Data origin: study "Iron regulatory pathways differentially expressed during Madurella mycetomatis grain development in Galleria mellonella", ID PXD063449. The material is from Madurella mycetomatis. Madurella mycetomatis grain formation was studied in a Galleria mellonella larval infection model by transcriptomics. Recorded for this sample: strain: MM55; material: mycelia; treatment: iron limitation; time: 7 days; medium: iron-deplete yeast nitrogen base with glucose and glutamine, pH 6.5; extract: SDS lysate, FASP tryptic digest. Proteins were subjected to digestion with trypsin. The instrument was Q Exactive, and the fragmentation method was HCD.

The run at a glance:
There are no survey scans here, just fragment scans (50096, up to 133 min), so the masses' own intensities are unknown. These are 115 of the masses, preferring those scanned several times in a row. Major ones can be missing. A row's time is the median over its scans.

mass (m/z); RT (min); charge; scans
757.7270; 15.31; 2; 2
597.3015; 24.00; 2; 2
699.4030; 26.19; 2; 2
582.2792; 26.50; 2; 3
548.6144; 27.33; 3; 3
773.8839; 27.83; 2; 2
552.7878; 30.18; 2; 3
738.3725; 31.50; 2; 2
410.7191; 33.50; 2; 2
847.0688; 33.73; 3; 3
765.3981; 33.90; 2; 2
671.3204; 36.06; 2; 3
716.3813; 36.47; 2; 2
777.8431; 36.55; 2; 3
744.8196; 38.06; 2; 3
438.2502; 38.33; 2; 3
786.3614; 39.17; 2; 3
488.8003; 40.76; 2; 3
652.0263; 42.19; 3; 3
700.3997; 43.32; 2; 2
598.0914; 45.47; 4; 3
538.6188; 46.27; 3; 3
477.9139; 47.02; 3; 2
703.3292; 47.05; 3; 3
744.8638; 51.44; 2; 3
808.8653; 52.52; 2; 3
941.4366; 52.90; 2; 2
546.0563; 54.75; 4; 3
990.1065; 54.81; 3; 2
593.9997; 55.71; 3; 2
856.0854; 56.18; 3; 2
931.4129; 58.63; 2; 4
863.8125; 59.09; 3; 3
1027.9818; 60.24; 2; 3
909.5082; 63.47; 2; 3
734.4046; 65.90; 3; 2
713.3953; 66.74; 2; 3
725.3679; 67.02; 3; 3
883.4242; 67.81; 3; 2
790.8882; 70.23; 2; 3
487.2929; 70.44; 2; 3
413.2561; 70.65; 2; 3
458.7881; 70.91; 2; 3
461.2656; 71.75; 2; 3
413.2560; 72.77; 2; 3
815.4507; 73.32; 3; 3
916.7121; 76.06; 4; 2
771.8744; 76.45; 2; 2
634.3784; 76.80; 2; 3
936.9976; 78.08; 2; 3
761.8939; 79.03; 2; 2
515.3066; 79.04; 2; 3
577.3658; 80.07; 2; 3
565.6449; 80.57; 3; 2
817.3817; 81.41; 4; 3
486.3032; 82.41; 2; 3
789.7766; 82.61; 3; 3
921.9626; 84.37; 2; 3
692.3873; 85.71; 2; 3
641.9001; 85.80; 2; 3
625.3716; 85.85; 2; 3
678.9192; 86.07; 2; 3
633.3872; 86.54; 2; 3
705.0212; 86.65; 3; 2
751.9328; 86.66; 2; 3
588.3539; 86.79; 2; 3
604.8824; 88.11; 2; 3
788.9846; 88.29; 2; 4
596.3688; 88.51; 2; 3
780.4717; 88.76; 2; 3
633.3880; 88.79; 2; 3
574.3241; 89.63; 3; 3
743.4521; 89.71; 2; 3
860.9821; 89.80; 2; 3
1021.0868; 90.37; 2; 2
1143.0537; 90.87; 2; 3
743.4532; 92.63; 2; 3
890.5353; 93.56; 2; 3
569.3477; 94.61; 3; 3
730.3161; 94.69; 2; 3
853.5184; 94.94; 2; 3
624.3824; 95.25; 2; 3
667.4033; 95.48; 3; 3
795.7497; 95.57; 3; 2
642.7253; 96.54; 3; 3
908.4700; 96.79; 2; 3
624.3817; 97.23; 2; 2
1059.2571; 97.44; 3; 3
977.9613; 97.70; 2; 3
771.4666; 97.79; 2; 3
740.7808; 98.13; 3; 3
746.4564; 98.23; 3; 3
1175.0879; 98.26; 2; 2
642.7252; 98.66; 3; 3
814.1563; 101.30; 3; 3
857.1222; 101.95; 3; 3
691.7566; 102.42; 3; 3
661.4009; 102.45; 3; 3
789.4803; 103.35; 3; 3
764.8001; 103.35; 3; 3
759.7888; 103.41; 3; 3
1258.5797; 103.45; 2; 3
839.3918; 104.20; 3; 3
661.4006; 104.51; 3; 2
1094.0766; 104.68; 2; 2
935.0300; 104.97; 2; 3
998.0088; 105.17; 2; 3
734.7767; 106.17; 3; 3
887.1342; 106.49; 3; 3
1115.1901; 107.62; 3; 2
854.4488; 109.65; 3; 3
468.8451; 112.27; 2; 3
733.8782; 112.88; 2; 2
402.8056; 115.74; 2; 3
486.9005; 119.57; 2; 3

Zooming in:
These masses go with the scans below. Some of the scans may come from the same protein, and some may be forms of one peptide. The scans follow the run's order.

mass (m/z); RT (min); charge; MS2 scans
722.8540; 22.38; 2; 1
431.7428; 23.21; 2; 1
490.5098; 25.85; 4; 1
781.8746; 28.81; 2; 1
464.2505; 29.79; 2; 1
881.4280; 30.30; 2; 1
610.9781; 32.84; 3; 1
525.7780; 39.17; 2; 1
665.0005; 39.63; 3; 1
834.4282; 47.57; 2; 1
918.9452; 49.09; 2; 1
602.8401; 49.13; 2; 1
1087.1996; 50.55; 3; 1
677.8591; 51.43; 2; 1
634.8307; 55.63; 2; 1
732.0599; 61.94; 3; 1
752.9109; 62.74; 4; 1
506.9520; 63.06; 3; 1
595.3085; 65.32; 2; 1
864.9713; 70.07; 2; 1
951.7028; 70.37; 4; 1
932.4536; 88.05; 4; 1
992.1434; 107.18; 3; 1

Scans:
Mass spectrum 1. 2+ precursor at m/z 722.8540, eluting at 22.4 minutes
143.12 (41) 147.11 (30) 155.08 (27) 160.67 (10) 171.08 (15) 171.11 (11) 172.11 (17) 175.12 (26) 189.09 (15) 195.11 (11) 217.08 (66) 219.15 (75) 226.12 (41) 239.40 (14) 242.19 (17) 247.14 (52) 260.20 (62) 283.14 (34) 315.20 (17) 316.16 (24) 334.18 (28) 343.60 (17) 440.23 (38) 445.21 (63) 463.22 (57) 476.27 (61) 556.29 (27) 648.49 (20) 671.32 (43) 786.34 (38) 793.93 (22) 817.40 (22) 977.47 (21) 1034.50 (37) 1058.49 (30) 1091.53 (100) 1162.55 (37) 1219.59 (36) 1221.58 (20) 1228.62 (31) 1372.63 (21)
Peaks accounted for: 175.12 [y1] | 226.12 [b3] | 283.14 [b4] | 440.23 [y4-NH3] | 977.47 [y10] | 1034.50 [y11] | 1091.53 [y12] | 1162.55 [y13] | 1219.59 [y14]
Hits:
* AGPGAGGGAAFSSPGQR	0.75
Source protein: Thioredoxin-like protein (MMYC01_206195, A0A175VYT6), if the peptide is right

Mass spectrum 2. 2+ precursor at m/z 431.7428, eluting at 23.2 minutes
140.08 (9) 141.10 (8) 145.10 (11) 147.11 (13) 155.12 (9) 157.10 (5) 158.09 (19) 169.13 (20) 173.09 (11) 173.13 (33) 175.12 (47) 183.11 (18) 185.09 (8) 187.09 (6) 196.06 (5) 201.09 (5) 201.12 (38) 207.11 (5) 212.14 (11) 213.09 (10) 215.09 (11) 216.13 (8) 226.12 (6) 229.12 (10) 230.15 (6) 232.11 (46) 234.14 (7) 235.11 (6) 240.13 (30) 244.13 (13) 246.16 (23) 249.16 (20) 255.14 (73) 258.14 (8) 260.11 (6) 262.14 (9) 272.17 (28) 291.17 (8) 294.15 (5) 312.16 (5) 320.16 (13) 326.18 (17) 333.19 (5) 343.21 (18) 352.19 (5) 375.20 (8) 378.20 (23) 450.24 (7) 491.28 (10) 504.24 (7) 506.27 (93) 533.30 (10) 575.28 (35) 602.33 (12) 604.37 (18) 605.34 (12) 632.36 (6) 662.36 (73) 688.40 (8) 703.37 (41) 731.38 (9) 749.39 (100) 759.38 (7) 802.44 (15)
Peaks accounted for: 157.10 [internal GV] | 158.09 [y1-NH3] | 173.13 [a2] | 175.12 [y1] | 183.11 [b2-H2O] | 201.12 [b2] | 207.11 [internal YA-CO] | 226.12 [internal SGV-H2O] | 230.15 [a3] | 235.11 [internal YA] | 240.13 [b3-H2O] | 244.13 [internal SGV] | 255.14 [y2-NH3] | 258.14 [b3] | 272.17 [y2] | 320.16 [internal GVY] | 326.18 [y3-NH3] | 343.21 [y3] | 375.20 [y7++] | 506.27 [y4] | 605.34 [y5] | 662.36 [y6] | 731.38 [y7-H2O] | 749.39 [y7]
Hits:
* LSGVYAPR	0.90

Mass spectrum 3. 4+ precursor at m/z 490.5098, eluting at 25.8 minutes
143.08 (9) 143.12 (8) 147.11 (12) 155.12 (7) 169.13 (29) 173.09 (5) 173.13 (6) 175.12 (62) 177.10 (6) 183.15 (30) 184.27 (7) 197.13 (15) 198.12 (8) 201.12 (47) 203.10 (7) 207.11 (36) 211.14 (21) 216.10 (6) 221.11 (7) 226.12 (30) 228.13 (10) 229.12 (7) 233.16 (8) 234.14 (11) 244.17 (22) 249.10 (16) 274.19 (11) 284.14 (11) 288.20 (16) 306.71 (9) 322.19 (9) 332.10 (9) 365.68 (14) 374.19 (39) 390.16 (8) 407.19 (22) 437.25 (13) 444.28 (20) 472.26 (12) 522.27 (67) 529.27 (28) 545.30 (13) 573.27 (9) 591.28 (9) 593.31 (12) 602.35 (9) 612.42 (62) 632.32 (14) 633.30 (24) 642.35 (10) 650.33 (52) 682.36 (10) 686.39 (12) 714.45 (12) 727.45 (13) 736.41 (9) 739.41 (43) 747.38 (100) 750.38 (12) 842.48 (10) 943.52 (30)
Peaks accounted for: 175.12 [y1] | 288.20 [y2] | 306.71 [y5++] | 390.16 [b3-NH3] | 407.19 [b3] | 472.26 [y8++] | 573.27 [b5-H2O] | 591.28 [b5] | 612.42 [y5] | 727.45 [y6] | 842.48 [y7] | 943.52 [y8]
Hits:
* KYDPSTQPVTDDPVKIR	0.99
Source protein: La protein (MMYC01_203680, A0A175W6L2)

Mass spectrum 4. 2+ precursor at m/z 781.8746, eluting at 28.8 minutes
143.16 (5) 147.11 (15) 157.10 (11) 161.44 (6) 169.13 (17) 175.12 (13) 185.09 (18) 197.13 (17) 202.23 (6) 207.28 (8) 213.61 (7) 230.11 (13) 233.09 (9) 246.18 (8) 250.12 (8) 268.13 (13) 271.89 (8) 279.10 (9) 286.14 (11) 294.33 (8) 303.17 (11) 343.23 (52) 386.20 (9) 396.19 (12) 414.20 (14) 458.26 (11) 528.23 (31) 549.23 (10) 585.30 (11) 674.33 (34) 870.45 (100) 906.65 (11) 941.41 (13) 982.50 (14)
Peaks accounted for: 147.11 [y1] | 157.10 [internal PS-CO] | 169.13 [internal PV-CO] | 185.09 [internal PS] | 197.13 [internal PV] | 230.11 [internal TQ] | 246.18 [y2] | 268.13 [internal PST-H2O] | 279.10 [b2] | 286.14 [internal PST] | 343.23 [y3] | 414.20 [internal PSTQ] | 458.26 [y4] | 528.23 [internal PVTDD] | 674.33 [y6] | 870.45 [y8]
Hits:
* YDPSTQPVTDDPVK as its M+1 isotope	0.99
Source protein: La protein (MMYC01_203680, A0A175W6L2)

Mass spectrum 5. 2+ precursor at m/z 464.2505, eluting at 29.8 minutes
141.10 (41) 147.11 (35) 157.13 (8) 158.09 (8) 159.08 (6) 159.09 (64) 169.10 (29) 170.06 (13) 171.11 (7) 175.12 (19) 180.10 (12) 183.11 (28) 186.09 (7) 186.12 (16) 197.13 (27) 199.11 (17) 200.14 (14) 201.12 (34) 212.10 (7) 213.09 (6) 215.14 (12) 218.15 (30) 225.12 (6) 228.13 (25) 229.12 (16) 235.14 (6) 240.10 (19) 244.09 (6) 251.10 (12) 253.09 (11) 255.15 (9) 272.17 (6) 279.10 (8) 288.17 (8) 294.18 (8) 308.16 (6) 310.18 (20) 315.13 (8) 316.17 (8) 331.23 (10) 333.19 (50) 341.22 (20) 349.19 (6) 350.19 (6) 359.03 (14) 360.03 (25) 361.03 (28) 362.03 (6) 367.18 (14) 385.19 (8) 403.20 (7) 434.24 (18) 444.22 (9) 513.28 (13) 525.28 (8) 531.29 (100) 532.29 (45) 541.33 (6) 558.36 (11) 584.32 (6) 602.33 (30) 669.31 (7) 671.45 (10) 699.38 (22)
Peaks accounted for: 147.11 [y1] | 159.09 [W immonium] | 201.12 [a2] | 229.12 [b2] | 308.16 [b3-H2O] | 316.17 [y2-NH3] | 333.19 [y2] | 350.19 [y6++] | 367.18 [internal PTW-H2O] | 385.19 [internal PTW] | 434.24 [y3] | 513.28 [y4-H2O] | 531.29 [y4] | 584.32 [y5-H2O] | 602.33 [y5] | 699.38 [y6]
Hits:
* LDPAPTWK	0.99
Source protein: La protein (MMYC01_203680, A0A175W6L2)

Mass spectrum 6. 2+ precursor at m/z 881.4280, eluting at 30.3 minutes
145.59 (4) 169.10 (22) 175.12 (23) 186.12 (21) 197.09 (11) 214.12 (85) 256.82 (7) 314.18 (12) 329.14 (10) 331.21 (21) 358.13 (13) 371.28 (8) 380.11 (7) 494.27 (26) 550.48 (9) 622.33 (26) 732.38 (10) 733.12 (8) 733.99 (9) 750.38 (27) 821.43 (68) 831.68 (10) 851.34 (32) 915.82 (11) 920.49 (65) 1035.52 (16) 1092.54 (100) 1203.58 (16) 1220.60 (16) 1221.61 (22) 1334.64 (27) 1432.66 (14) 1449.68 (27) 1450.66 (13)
Peaks accounted for: 175.12 [y1] | 186.12 [a2] | 197.09 [b2-NH3] | 214.12 [b2] | 314.18 [y3-NH3] | 329.14 [internal NVD] | 331.21 [y3] | 358.13 [internal DNQ] | 494.27 [y4] | 622.33 [y5] | 750.38 [y6] | 821.43 [y7] | 920.49 [y8] | 1035.52 [y9] | 1092.54 [y10] | 1203.58 [y11-NH3] | 1220.60 [y11] | 1221.61 [y11 iso1] | 1334.64 [y12] | 1449.68 [y13]
Hits:
* VNVDNQGDVAQQYGVR	0.99
Source protein: Thioredoxin-like protein (MMYC01_206195, A0A175VYT6)

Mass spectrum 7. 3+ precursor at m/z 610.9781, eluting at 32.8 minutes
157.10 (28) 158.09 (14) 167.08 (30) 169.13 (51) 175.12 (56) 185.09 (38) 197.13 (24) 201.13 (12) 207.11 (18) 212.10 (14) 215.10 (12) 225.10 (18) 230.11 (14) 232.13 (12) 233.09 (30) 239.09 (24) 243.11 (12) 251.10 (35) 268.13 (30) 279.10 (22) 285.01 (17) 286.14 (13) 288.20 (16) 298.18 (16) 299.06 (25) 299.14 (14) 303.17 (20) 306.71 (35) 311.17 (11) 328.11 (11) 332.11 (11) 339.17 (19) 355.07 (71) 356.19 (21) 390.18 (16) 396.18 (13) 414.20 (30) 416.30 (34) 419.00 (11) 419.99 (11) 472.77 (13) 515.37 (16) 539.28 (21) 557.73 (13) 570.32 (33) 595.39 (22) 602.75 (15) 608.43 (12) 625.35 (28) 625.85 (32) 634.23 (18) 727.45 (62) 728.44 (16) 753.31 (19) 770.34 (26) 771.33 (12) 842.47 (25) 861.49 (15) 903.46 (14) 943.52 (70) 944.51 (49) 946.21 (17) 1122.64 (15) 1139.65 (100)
Against scan 3, the neutral mass is about 128.10 Da lighter. The peaks in common include that scan's y1, y2, y5++, y6, y7 and y8. Shifted by that mass: that scan's b3 to 279.10 (b2 here).
Peaks accounted for: 158.09 [y1-NH3] | 175.12 [y1] | 251.10 [a2] | 268.13 [internal PST-H2O] | 279.10 [b2] | 286.14 [internal PST] | 288.20 [y2] | 298.18 [internal PVT] | 306.71 [y5++] | 328.11 [internal DDP] | 332.11 [internal TDD] | 414.20 [internal PSTQ] | 416.30 [y3] | 515.37 [y4] | 570.32 [y10++] | 595.39 [y5-NH3] | 625.35 [y11-H2O++] | 625.85 [y11-H2O++ iso1] | 727.45 [y6] | 771.33 [b7-H2O] | 842.47 [y7] | 943.52 [y8] | 1139.65 [y10]
Hits:
* YDPSTQPVTDDPVKIR	0.99
Source protein: La protein (MMYC01_203680, A0A175W6L2)

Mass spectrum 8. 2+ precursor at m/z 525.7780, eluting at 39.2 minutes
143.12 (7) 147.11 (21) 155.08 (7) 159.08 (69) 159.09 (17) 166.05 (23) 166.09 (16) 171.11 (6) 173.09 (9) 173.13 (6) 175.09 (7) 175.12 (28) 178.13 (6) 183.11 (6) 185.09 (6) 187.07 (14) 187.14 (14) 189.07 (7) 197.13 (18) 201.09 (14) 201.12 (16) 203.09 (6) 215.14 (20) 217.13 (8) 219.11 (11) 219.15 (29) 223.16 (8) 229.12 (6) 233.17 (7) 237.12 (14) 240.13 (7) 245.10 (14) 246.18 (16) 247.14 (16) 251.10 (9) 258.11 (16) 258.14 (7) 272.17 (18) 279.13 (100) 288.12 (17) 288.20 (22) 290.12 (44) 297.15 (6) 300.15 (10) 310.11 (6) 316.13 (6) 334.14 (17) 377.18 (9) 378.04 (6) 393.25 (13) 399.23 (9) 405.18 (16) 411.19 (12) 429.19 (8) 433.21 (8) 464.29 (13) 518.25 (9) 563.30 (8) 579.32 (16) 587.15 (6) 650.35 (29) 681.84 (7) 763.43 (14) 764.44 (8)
Peaks accounted for: 147.11 [y1] | 159.08 [b2] | 246.18 [y2] | 258.11 [internal ADA] | 288.12 [b3] | 300.15 [internal LAD] | 334.14 [internal DAF] | 393.25 [y3] | 405.18 [internal ADAF] | 429.19 [internal ELAD] | 433.21 [internal DAFV] | 464.29 [y4] | 650.35 [y6] | 763.43 [y7]
Hits:
* SAELADAFVK	0.99
Source protein: La protein (MMYC01_203680, A0A175W6L2)

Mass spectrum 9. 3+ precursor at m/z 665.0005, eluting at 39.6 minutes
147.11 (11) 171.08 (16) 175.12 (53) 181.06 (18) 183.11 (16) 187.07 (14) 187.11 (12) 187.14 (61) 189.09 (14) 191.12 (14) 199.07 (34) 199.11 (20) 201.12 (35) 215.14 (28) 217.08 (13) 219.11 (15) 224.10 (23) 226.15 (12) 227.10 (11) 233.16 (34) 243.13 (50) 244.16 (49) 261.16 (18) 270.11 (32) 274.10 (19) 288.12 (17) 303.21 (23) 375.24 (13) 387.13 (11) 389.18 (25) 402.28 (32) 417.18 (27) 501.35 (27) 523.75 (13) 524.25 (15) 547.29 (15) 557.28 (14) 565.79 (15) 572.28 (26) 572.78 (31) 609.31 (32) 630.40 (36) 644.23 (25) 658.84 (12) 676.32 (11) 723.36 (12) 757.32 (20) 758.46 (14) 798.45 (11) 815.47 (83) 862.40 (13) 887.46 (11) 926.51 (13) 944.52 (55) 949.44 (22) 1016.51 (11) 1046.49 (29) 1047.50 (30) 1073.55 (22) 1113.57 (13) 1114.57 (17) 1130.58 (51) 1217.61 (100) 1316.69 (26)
Peaks accounted for: 175.12 [y1] | 187.07 [internal GE] | 187.11 [internal VS] | 189.09 [a2] | 191.12 [internal AF-CO] | 199.07 [b2-H2O] | 215.14 [internal LE-CO] | 217.08 [b2] | 219.11 [internal AF] | 233.16 [internal FL-CO] | 243.13 [internal LE] | 261.16 [internal FL] | 270.11 [b3-H2O] | 274.10 [internal SGE] | 288.12 [b3] | 303.21 [y2] | 402.28 [y3] | 417.18 [b4-H2O] | 501.35 [y4] | 557.28 [y10-NH3++] | 565.79 [y10++] | 609.31 [y11++] | 630.40 [y5] | 658.84 [y12++] | 723.36 [y13++] | 758.46 [y6] | 798.45 [y7-NH3] | 815.47 [y7] | 926.51 [y8-H2O] | 944.52 [y8] | 1073.55 [y9] | 1130.58 [y10] | 1217.61 [y11] | 1316.69 [y12]
Hits:
* ESAFLEVSGEEGQEVVKR	0.99
Source protein: La protein (MMYC01_203680, A0A175W6L2)

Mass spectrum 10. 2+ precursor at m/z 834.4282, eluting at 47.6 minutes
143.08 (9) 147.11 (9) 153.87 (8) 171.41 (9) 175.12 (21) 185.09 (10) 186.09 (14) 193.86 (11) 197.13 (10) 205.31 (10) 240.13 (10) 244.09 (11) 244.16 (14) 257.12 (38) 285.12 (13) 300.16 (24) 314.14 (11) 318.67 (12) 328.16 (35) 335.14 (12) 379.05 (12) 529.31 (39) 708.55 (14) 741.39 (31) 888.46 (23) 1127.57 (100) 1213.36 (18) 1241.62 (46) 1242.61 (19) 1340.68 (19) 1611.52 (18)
Peaks accounted for: 143.08 [b2] | 175.12 [y1] | 186.09 [internal AN] | 240.13 [internal PAA] | 257.12 [b3] | 300.16 [a4] | 328.16 [b4] | 529.31 [y5] | 741.39 [y7] | 888.46 [y8] | 1127.57 [y11] | 1241.62 [y12] | 1340.68 [y13]
Hits:
* AANAVNPAAFPDSIGPR	0.99
Source protein: Transgelin (MMYC01_202446, A0A175WAJ1)

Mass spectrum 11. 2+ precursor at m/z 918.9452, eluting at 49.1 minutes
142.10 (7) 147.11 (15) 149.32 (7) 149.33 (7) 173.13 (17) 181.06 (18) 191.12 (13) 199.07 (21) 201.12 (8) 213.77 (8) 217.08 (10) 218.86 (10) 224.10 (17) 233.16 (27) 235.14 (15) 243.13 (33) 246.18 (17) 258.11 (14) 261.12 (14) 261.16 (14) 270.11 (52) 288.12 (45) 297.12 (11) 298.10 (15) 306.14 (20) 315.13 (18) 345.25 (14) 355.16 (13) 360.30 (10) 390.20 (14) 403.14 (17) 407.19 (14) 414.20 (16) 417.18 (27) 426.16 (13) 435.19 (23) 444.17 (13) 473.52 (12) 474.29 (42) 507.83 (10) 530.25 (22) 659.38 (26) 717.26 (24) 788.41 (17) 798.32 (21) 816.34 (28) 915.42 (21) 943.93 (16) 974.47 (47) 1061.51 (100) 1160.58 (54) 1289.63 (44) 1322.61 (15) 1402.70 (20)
Compared with scan 9, this peptide measures about 156.10 Da lighter. Shared peaks include that scan's b2 and b3. Moved by the same mass: that scan's y2 to 147.11 (y1 here), y3 to 246.18 (y2 here), y4 to 345.25 (y3 here), y5 to 474.29 (y4 here), y7 to 659.38 (y6 here).
Peaks accounted for: 147.11 [y1] | 199.07 [b2-H2O] | 217.08 [b2] | 233.16 [internal FL-CO] | 243.13 [internal LE] | 246.18 [y2] | 258.11 [internal QE] | 261.16 [internal FL] | 270.11 [b3-H2O] | 288.12 [b3] | 297.12 [internal EGQ-H2O] | 306.14 [internal SAF] | 315.13 [internal EGQ] | 345.25 [y3] | 390.20 [internal FLE] | 403.14 [internal SGEE] | 407.19 [a4] | 414.20 [internal GQEV] | 417.18 [b4-H2O] | 435.19 [b4] | 444.17 [internal EEGQ] | 474.29 [y4] | 530.25 [b5-H2O] | 659.38 [y6] | 788.41 [y7] | 974.47 [y9] | 1061.51 [y10] | 1160.58 [y11] | 1289.63 [y12] | 1402.70 [y13]
Hits:
* ESAFLEVSGEEGQEVVK	0.99
Source protein: La protein (MMYC01_203680, A0A175W6L2)

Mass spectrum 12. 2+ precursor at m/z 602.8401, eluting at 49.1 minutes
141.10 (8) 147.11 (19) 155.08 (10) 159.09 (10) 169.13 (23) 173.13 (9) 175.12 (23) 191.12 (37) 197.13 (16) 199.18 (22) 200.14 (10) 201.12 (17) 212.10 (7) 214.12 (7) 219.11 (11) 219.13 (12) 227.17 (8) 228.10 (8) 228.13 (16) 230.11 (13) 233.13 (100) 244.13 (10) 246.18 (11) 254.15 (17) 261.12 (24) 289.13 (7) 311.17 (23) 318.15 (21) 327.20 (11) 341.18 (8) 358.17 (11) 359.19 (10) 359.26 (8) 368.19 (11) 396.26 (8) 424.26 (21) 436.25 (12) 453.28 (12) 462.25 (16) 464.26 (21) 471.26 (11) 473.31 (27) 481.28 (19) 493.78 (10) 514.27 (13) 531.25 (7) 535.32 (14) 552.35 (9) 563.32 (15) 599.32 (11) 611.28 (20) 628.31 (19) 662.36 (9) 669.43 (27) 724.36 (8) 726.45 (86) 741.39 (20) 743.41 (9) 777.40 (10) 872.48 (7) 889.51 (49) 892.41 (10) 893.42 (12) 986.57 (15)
Peaks accounted for: 147.11 [y1] | 191.12 [a2] | 219.11 [b2] | 246.18 [y2] | 254.15 [internal GPV] | 311.17 [internal PVN] | 318.15 [internal PYG] | 327.20 [internal VNL] | 359.26 [y3] | 368.19 [internal GPVN] | 424.26 [internal PVNL] | 473.31 [y4] | 493.78 [y9++] | 514.27 [internal PYGPV] | 628.31 [internal PYGPVN] | 669.43 [y6] | 726.45 [y7] | 872.48 [y8-NH3] | 889.51 [y8] | 986.57 [y9]
Hits:
* FAPYGPVNLVK	0.99
Source protein: La protein (MMYC01_203680, A0A175W6L2)

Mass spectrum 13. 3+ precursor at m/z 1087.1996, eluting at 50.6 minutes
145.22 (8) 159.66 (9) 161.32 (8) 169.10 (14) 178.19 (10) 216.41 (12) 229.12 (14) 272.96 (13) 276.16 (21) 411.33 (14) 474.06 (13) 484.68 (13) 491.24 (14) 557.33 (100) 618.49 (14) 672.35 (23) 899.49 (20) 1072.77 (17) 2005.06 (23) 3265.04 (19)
Peaks accounted for: 169.10 [internal PA] | 229.12 [b2] | 276.16 [y2] | 557.33 [y5] | 672.35 [y6] | 899.49 [y8]
Hits:
* LDTSVTKPSSAAGTSNSELNDDGINLDPAIEK	0.60
Source protein: ubiquitinyl hydrolase 1 (MMYC01_206183, A0A175VZZ5), if the peptide is right

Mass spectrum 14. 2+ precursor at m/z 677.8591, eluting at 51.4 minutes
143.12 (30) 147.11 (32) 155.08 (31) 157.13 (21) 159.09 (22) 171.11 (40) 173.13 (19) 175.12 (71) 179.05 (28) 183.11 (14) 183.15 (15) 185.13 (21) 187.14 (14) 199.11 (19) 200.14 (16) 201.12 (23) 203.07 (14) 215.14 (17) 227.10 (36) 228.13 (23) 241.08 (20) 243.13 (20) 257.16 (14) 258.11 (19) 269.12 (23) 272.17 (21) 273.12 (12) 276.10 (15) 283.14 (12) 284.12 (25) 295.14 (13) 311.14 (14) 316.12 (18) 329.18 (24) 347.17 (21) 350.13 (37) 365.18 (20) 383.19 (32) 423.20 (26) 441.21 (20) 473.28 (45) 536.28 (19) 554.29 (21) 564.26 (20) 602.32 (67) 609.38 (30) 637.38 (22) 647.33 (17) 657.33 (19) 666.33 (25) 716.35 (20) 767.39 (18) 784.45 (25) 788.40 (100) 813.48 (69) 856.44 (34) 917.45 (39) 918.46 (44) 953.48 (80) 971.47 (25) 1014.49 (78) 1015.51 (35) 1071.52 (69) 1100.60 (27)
Peaks accounted for: 143.12 [a2] | 159.09 [W immonium] | 171.11 [b2] | 175.12 [y1] | 228.13 [internal GLG] | 257.16 [y2-NH3] | 284.12 [internal GPE] | 473.28 [y4] | 602.32 [y5] | 788.40 [y6] | 917.45 [y7] | 918.46 [y7 iso1] | 953.48 [b9] | 1014.49 [y8] | 1071.52 [y9]
Hits:
* LGLGPEWEAQVR	0.99
Source protein: Pro-apoptotic serine protease NMA111 (MMYC01_204638, A0A175W326)

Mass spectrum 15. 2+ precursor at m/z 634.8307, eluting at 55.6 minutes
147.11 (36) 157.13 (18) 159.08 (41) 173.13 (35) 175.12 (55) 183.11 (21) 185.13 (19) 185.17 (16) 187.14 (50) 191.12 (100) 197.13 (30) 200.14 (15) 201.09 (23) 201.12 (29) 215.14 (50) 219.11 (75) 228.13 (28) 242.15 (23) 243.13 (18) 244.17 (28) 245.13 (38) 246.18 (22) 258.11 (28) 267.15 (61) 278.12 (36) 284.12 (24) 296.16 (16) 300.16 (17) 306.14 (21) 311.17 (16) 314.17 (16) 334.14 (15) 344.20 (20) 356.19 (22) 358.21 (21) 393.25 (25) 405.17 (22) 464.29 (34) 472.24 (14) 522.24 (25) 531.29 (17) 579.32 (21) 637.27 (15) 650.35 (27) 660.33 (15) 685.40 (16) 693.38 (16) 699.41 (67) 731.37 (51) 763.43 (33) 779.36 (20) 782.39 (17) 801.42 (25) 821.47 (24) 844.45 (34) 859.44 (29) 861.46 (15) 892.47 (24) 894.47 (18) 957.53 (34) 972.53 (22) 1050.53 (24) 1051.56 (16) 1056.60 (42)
Against scan 8, this peptide measures about 218.11 Da heavier. Shared peaks include scan 8's y1, y2, y3, y4, y6 and y7.
Peaks accounted for: 147.11 [y1] | 191.12 [a2] | 219.11 [b2] | 246.18 [y2] | 258.11 [internal ADA] | 296.16 [internal AEL-H2O] | 300.16 [internal LAD] | 306.14 [b3] | 314.17 [internal AEL] | 334.14 [internal DAF] | 393.25 [y3] | 405.17 [internal ADAF] | 464.29 [y4] | 579.32 [y5] | 650.35 [y6] | 763.43 [y7] | 892.47 [y8] | 1050.53 [y10]
Hits:
* FASAELADAFVK	0.99
Source protein: La protein (MMYC01_203680, A0A175W6L2)

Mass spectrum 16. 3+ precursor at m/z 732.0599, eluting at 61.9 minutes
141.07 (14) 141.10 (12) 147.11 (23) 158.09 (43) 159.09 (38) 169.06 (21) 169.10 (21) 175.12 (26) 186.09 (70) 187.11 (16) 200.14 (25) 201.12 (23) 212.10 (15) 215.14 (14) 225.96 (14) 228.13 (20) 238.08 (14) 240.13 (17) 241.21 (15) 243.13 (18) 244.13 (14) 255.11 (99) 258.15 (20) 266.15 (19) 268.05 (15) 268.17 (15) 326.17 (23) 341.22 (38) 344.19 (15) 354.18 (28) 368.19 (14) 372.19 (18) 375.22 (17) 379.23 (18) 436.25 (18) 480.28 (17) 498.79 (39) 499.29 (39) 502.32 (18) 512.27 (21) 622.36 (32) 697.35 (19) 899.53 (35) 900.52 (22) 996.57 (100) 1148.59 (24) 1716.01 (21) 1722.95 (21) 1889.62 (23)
Peaks accounted for: 141.10 [internal PA-CO] | 147.11 [y1] | 158.09 [a2] | 169.06 [b2-NH3] | 169.10 [internal PA] | 186.09 [b2] | 187.11 [internal SV] | 212.10 [internal NP] | 215.14 [internal TI] | 243.13 [internal IE] | 244.13 [internal TAA] | 255.11 [b3-H2O] | 258.15 [y2-H2O] | 266.15 [internal PPA] | 354.18 [b4-H2O] | 372.19 [b4] | 375.22 [y3] | 379.23 [internal PPAL] | 480.28 [internal PPALT] | 498.79 [y10++] | 499.29 [y5-H2O] | 697.35 [b7-H2O] | 899.53 [y9] | 996.57 [y10]
Hits:
* NASVIETIQGANPPALTAAVEK	0.90
Source protein: Thioredoxin-like protein (MMYC01_206195, A0A175VYT6)

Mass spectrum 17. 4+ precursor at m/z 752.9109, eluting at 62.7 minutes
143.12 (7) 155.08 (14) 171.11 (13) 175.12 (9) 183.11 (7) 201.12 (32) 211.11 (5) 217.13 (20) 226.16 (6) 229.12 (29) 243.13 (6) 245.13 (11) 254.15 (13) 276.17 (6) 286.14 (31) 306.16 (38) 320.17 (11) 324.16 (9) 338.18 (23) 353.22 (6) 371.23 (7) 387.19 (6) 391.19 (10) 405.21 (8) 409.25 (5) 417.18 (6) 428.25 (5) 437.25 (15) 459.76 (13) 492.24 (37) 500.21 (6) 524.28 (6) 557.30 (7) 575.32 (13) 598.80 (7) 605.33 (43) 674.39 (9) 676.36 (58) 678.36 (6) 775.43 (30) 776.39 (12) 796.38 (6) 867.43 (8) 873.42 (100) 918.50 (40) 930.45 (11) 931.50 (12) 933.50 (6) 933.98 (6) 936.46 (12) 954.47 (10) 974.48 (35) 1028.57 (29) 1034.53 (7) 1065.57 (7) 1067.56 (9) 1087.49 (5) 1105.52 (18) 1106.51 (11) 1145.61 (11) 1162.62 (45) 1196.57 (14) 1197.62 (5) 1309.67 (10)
Peaks accounted for: none made
Hits: unassigned

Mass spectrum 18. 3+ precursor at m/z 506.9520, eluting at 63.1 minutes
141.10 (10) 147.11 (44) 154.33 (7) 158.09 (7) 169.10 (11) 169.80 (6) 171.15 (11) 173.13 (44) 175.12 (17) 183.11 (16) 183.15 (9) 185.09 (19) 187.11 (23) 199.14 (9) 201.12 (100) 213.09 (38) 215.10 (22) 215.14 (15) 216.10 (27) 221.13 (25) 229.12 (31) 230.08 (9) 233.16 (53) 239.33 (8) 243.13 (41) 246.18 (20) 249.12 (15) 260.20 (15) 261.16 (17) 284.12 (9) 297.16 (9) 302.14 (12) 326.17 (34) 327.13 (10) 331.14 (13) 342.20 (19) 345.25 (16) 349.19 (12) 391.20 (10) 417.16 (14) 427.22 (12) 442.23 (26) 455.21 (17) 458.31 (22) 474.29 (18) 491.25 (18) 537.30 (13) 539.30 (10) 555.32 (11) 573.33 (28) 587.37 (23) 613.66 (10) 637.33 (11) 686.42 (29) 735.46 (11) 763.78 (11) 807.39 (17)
Peaks accounted for: 147.11 [y1] | 173.13 [y3++] | 246.18 [y2] | 326.17 [internal PDL] | 342.20 [internal IEV] | 345.25 [y3] | 427.22 [internal TPDL] | 442.23 [b4] | 455.21 [internal PDLE] | 474.29 [y4] | 491.25 [internal LETF] | 537.30 [b5-H2O] | 539.30 [y9++] | 555.32 [b5] | 587.37 [y5] | 637.33 [b11++]
Hits:
* KTPDLETFIEVVK	0.99
Source protein: Pro-apoptotic serine protease NMA111 (MMYC01_204638, A0A175W326)

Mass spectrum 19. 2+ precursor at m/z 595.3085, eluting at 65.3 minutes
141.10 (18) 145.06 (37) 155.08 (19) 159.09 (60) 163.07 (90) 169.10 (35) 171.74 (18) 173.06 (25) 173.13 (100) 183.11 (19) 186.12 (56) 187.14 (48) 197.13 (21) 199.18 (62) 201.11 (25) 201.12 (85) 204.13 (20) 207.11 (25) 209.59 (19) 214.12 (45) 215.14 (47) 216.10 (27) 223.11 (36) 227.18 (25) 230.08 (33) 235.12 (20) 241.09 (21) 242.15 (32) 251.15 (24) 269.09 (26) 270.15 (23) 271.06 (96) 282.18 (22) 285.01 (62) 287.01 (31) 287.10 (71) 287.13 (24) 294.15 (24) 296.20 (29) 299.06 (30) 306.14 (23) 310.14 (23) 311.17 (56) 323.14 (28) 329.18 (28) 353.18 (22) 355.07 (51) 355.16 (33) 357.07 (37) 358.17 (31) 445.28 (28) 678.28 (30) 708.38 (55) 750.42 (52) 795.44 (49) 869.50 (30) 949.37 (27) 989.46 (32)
Peaks accounted for: none made
Hits: unidentified

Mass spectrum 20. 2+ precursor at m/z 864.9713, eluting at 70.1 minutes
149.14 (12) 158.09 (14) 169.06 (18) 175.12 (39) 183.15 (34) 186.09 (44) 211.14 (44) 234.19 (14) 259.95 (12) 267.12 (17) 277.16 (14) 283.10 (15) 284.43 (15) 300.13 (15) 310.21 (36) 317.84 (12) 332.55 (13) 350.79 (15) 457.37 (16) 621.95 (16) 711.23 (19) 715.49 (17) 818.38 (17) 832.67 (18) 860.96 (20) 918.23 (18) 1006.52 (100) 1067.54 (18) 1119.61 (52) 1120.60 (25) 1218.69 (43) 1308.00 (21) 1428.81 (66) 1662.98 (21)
Peaks accounted for: 158.09 [a2] | 169.06 [b2-NH3] | 175.12 [y1] | 183.15 [internal PI-CO] | 186.09 [b2] | 211.14 [internal PI] | 277.16 [internal LY] | 283.10 [b3-NH3] | 300.13 [b3] | 310.21 [internal PIV] | 1006.52 [y8] | 1119.61 [y9] | 1218.69 [y10] | 1428.81 [y12]
Hits:
* NANPIVIPETLYLDR as its M+1 isotope	0.90
Source protein: ubiquitinyl hydrolase 1 (MMYC01_206183, A0A175VZZ5)

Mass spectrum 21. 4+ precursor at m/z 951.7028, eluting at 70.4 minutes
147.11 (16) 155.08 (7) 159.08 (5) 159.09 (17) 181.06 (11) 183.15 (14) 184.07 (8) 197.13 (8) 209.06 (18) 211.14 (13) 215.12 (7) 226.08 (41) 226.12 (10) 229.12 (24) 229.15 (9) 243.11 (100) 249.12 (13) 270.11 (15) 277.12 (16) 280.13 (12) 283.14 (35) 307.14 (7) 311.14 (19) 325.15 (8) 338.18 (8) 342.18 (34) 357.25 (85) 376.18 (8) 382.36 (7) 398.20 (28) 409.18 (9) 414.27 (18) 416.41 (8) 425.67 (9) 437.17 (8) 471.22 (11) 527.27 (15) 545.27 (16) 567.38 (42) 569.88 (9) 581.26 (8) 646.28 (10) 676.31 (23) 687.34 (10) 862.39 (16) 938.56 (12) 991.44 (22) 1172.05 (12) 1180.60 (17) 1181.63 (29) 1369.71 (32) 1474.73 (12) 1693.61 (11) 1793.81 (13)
Peaks accounted for: 147.11 [y1] | 155.08 [internal PG] | 159.09 [W immonium] | 183.15 [internal LP-CO] | 211.14 [internal LP] | 215.12 [a2] | 226.08 [b2-NH3] | 229.12 [internal VE] | 243.11 [b2] | 249.12 [internal EF-CO] | 270.11 [internal PGD] | 277.12 [internal EF] | 283.14 [internal FY-CO] | 311.14 [internal FY] | 325.15 [b3-NH3] | 342.18 [b3] | 357.25 [y3] | 376.18 [internal VEF] | 398.20 [internal PGDK] | 437.17 [internal FSDS] | 471.22 [b4] | 545.27 [internal PGDKF] | 567.38 [y5] | 676.31 [internal PGDKFM] | 938.56 [y8] | 1172.05 [y21-NH3++] | 1180.60 [y21++] | 1369.71 [y13]
Hits:
* NQVEFYFSDSNLPGDKFMWESTGGEENKPIPLK	0.90
Source protein: La protein (MMYC01_203680, A0A175W6L2)

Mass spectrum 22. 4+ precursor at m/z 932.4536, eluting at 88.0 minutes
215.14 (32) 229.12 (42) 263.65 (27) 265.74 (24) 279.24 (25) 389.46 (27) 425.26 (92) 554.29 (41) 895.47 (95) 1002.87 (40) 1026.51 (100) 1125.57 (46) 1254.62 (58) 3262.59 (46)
Peaks accounted for: 215.14 [b2] | 229.12 [internal VE] | 425.26 [y3] | 554.29 [y10-H2O++] | 895.47 [y8] | 1026.51 [y9] | 1125.57 [y10] | 1254.62 [y11]
Hits:
* LTVEELAAELDKPNVGSDQMDVDEVMGNAIDHLR as its M+3 isotope	0.60
Source protein: ubiquitinyl hydrolase 1 (MMYC01_206183, A0A175VZZ5), if the peptide is right

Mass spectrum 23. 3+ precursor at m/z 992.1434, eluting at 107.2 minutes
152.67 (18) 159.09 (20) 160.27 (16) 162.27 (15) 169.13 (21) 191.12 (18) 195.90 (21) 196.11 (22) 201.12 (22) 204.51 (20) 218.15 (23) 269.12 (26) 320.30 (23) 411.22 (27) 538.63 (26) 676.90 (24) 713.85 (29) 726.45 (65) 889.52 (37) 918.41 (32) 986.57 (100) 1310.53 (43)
Against scan 12, the neutral mass is about 1769.74 Da heavier. Recurring here: that scan's y7, y8 and y9.
Peaks accounted for: 726.45 [y7] | 889.52 [y8] | 986.57 [y9] | 1310.53 [b12]
Hits:
* GFGDEEPSTQFDIEAFFAPYGPVNLVK	0.60
Source protein: La protein (MMYC01_203680, A0A175W6L2), if the peptide is right

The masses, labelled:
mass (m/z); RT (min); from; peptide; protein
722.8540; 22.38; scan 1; AGPGAGGGAAFSSPGQR (uncertain); Thioredoxin-like protein (A0A175VYT6), if the peptide is right
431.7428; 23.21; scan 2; LSGVYAPR; -
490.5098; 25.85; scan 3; KYDPSTQPVTDDPVKIR; La protein (A0A175W6L2)
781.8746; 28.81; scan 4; YDPSTQPVTDDPVK as its M+1 isotope; La protein (A0A175W6L2)
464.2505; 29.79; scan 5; LDPAPTWK; La protein (A0A175W6L2)
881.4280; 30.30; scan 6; VNVDNQGDVAQQYGVR; Thioredoxin-like protein (A0A175VYT6)
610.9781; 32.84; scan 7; YDPSTQPVTDDPVKIR; La protein (A0A175W6L2)
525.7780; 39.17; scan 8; SAELADAFVK; La protein (A0A175W6L2)
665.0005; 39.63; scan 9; ESAFLEVSGEEGQEVVKR; La protein (A0A175W6L2)
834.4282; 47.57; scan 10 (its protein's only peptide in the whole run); AANAVNPAAFPDSIGPR; Transgelin (A0A175WAJ1) (rests on one peptide)
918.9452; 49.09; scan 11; ESAFLEVSGEEGQEVVK; La protein (A0A175W6L2)
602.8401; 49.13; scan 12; FAPYGPVNLVK; La protein (A0A175W6L2)
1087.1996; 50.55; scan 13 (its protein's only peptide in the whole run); LDTSVTKPSSAAGTSNSELNDDGINLDPAIEK (uncertain); ubiquitinyl hydrolase 1 (A0A175VZZ5), if the peptide is right (rests on one peptide)
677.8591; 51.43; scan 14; LGLGPEWEAQVR; Pro-apoptotic serine protease NMA111 (A0A175W326)
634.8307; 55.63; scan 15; FASAELADAFVK; La protein (A0A175W6L2)
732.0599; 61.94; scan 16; NASVIETIQGANPPALTAAVEK; Thioredoxin-like protein (A0A175VYT6)
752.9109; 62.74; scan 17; unknown; -
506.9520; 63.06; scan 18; KTPDLETFIEVVK; Pro-apoptotic serine protease NMA111 (A0A175W326)
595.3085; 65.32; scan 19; unknown; -
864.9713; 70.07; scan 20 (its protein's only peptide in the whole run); NANPIVIPETLYLDR as its M+1 isotope; ubiquitinyl hydrolase 1 (A0A175VZZ5) (rests on one peptide)
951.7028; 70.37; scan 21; NQVEFYFSDSNLPGDKFMWESTGGEENKPIPLK; La protein (A0A175W6L2)
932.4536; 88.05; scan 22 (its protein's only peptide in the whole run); LTVEELAAELDKPNVGSDQMDVDEVMGNAIDHLR as its M+3 isotope (uncertain); ubiquitinyl hydrolase 1 (A0A175VZZ5), if the peptide is right (rests on one peptide)
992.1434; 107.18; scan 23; GFGDEEPSTQFDIEAFFAPYGPVNLVK (uncertain); La protein (A0A175W6L2), if the peptide is right

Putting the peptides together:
- Scans 3, 4, 5, 7, 8, 9, 11, 12, 15 and 21: 10 peptides of La protein (MMYC01_203680, A0A175W6L2). These scans cover residues 82-131, 154-171, 210-220 and 237-256 of its 431 residues. Scan 23 may belong here too.
- Scans 6 and 16: 2 peptides of Thioredoxin-like protein (MMYC01_206195, A0A175VYT6). These scans cover residues 60-75 and 85-106 of its 213 residues. Scan 1 may belong here too.
- Scans 14 and 18: 2 peptides of Pro-apoptotic serine protease NMA111 (MMYC01_204638, A0A175W326). These scans cover residues 302-313 and 451-463 of its 1023 residues.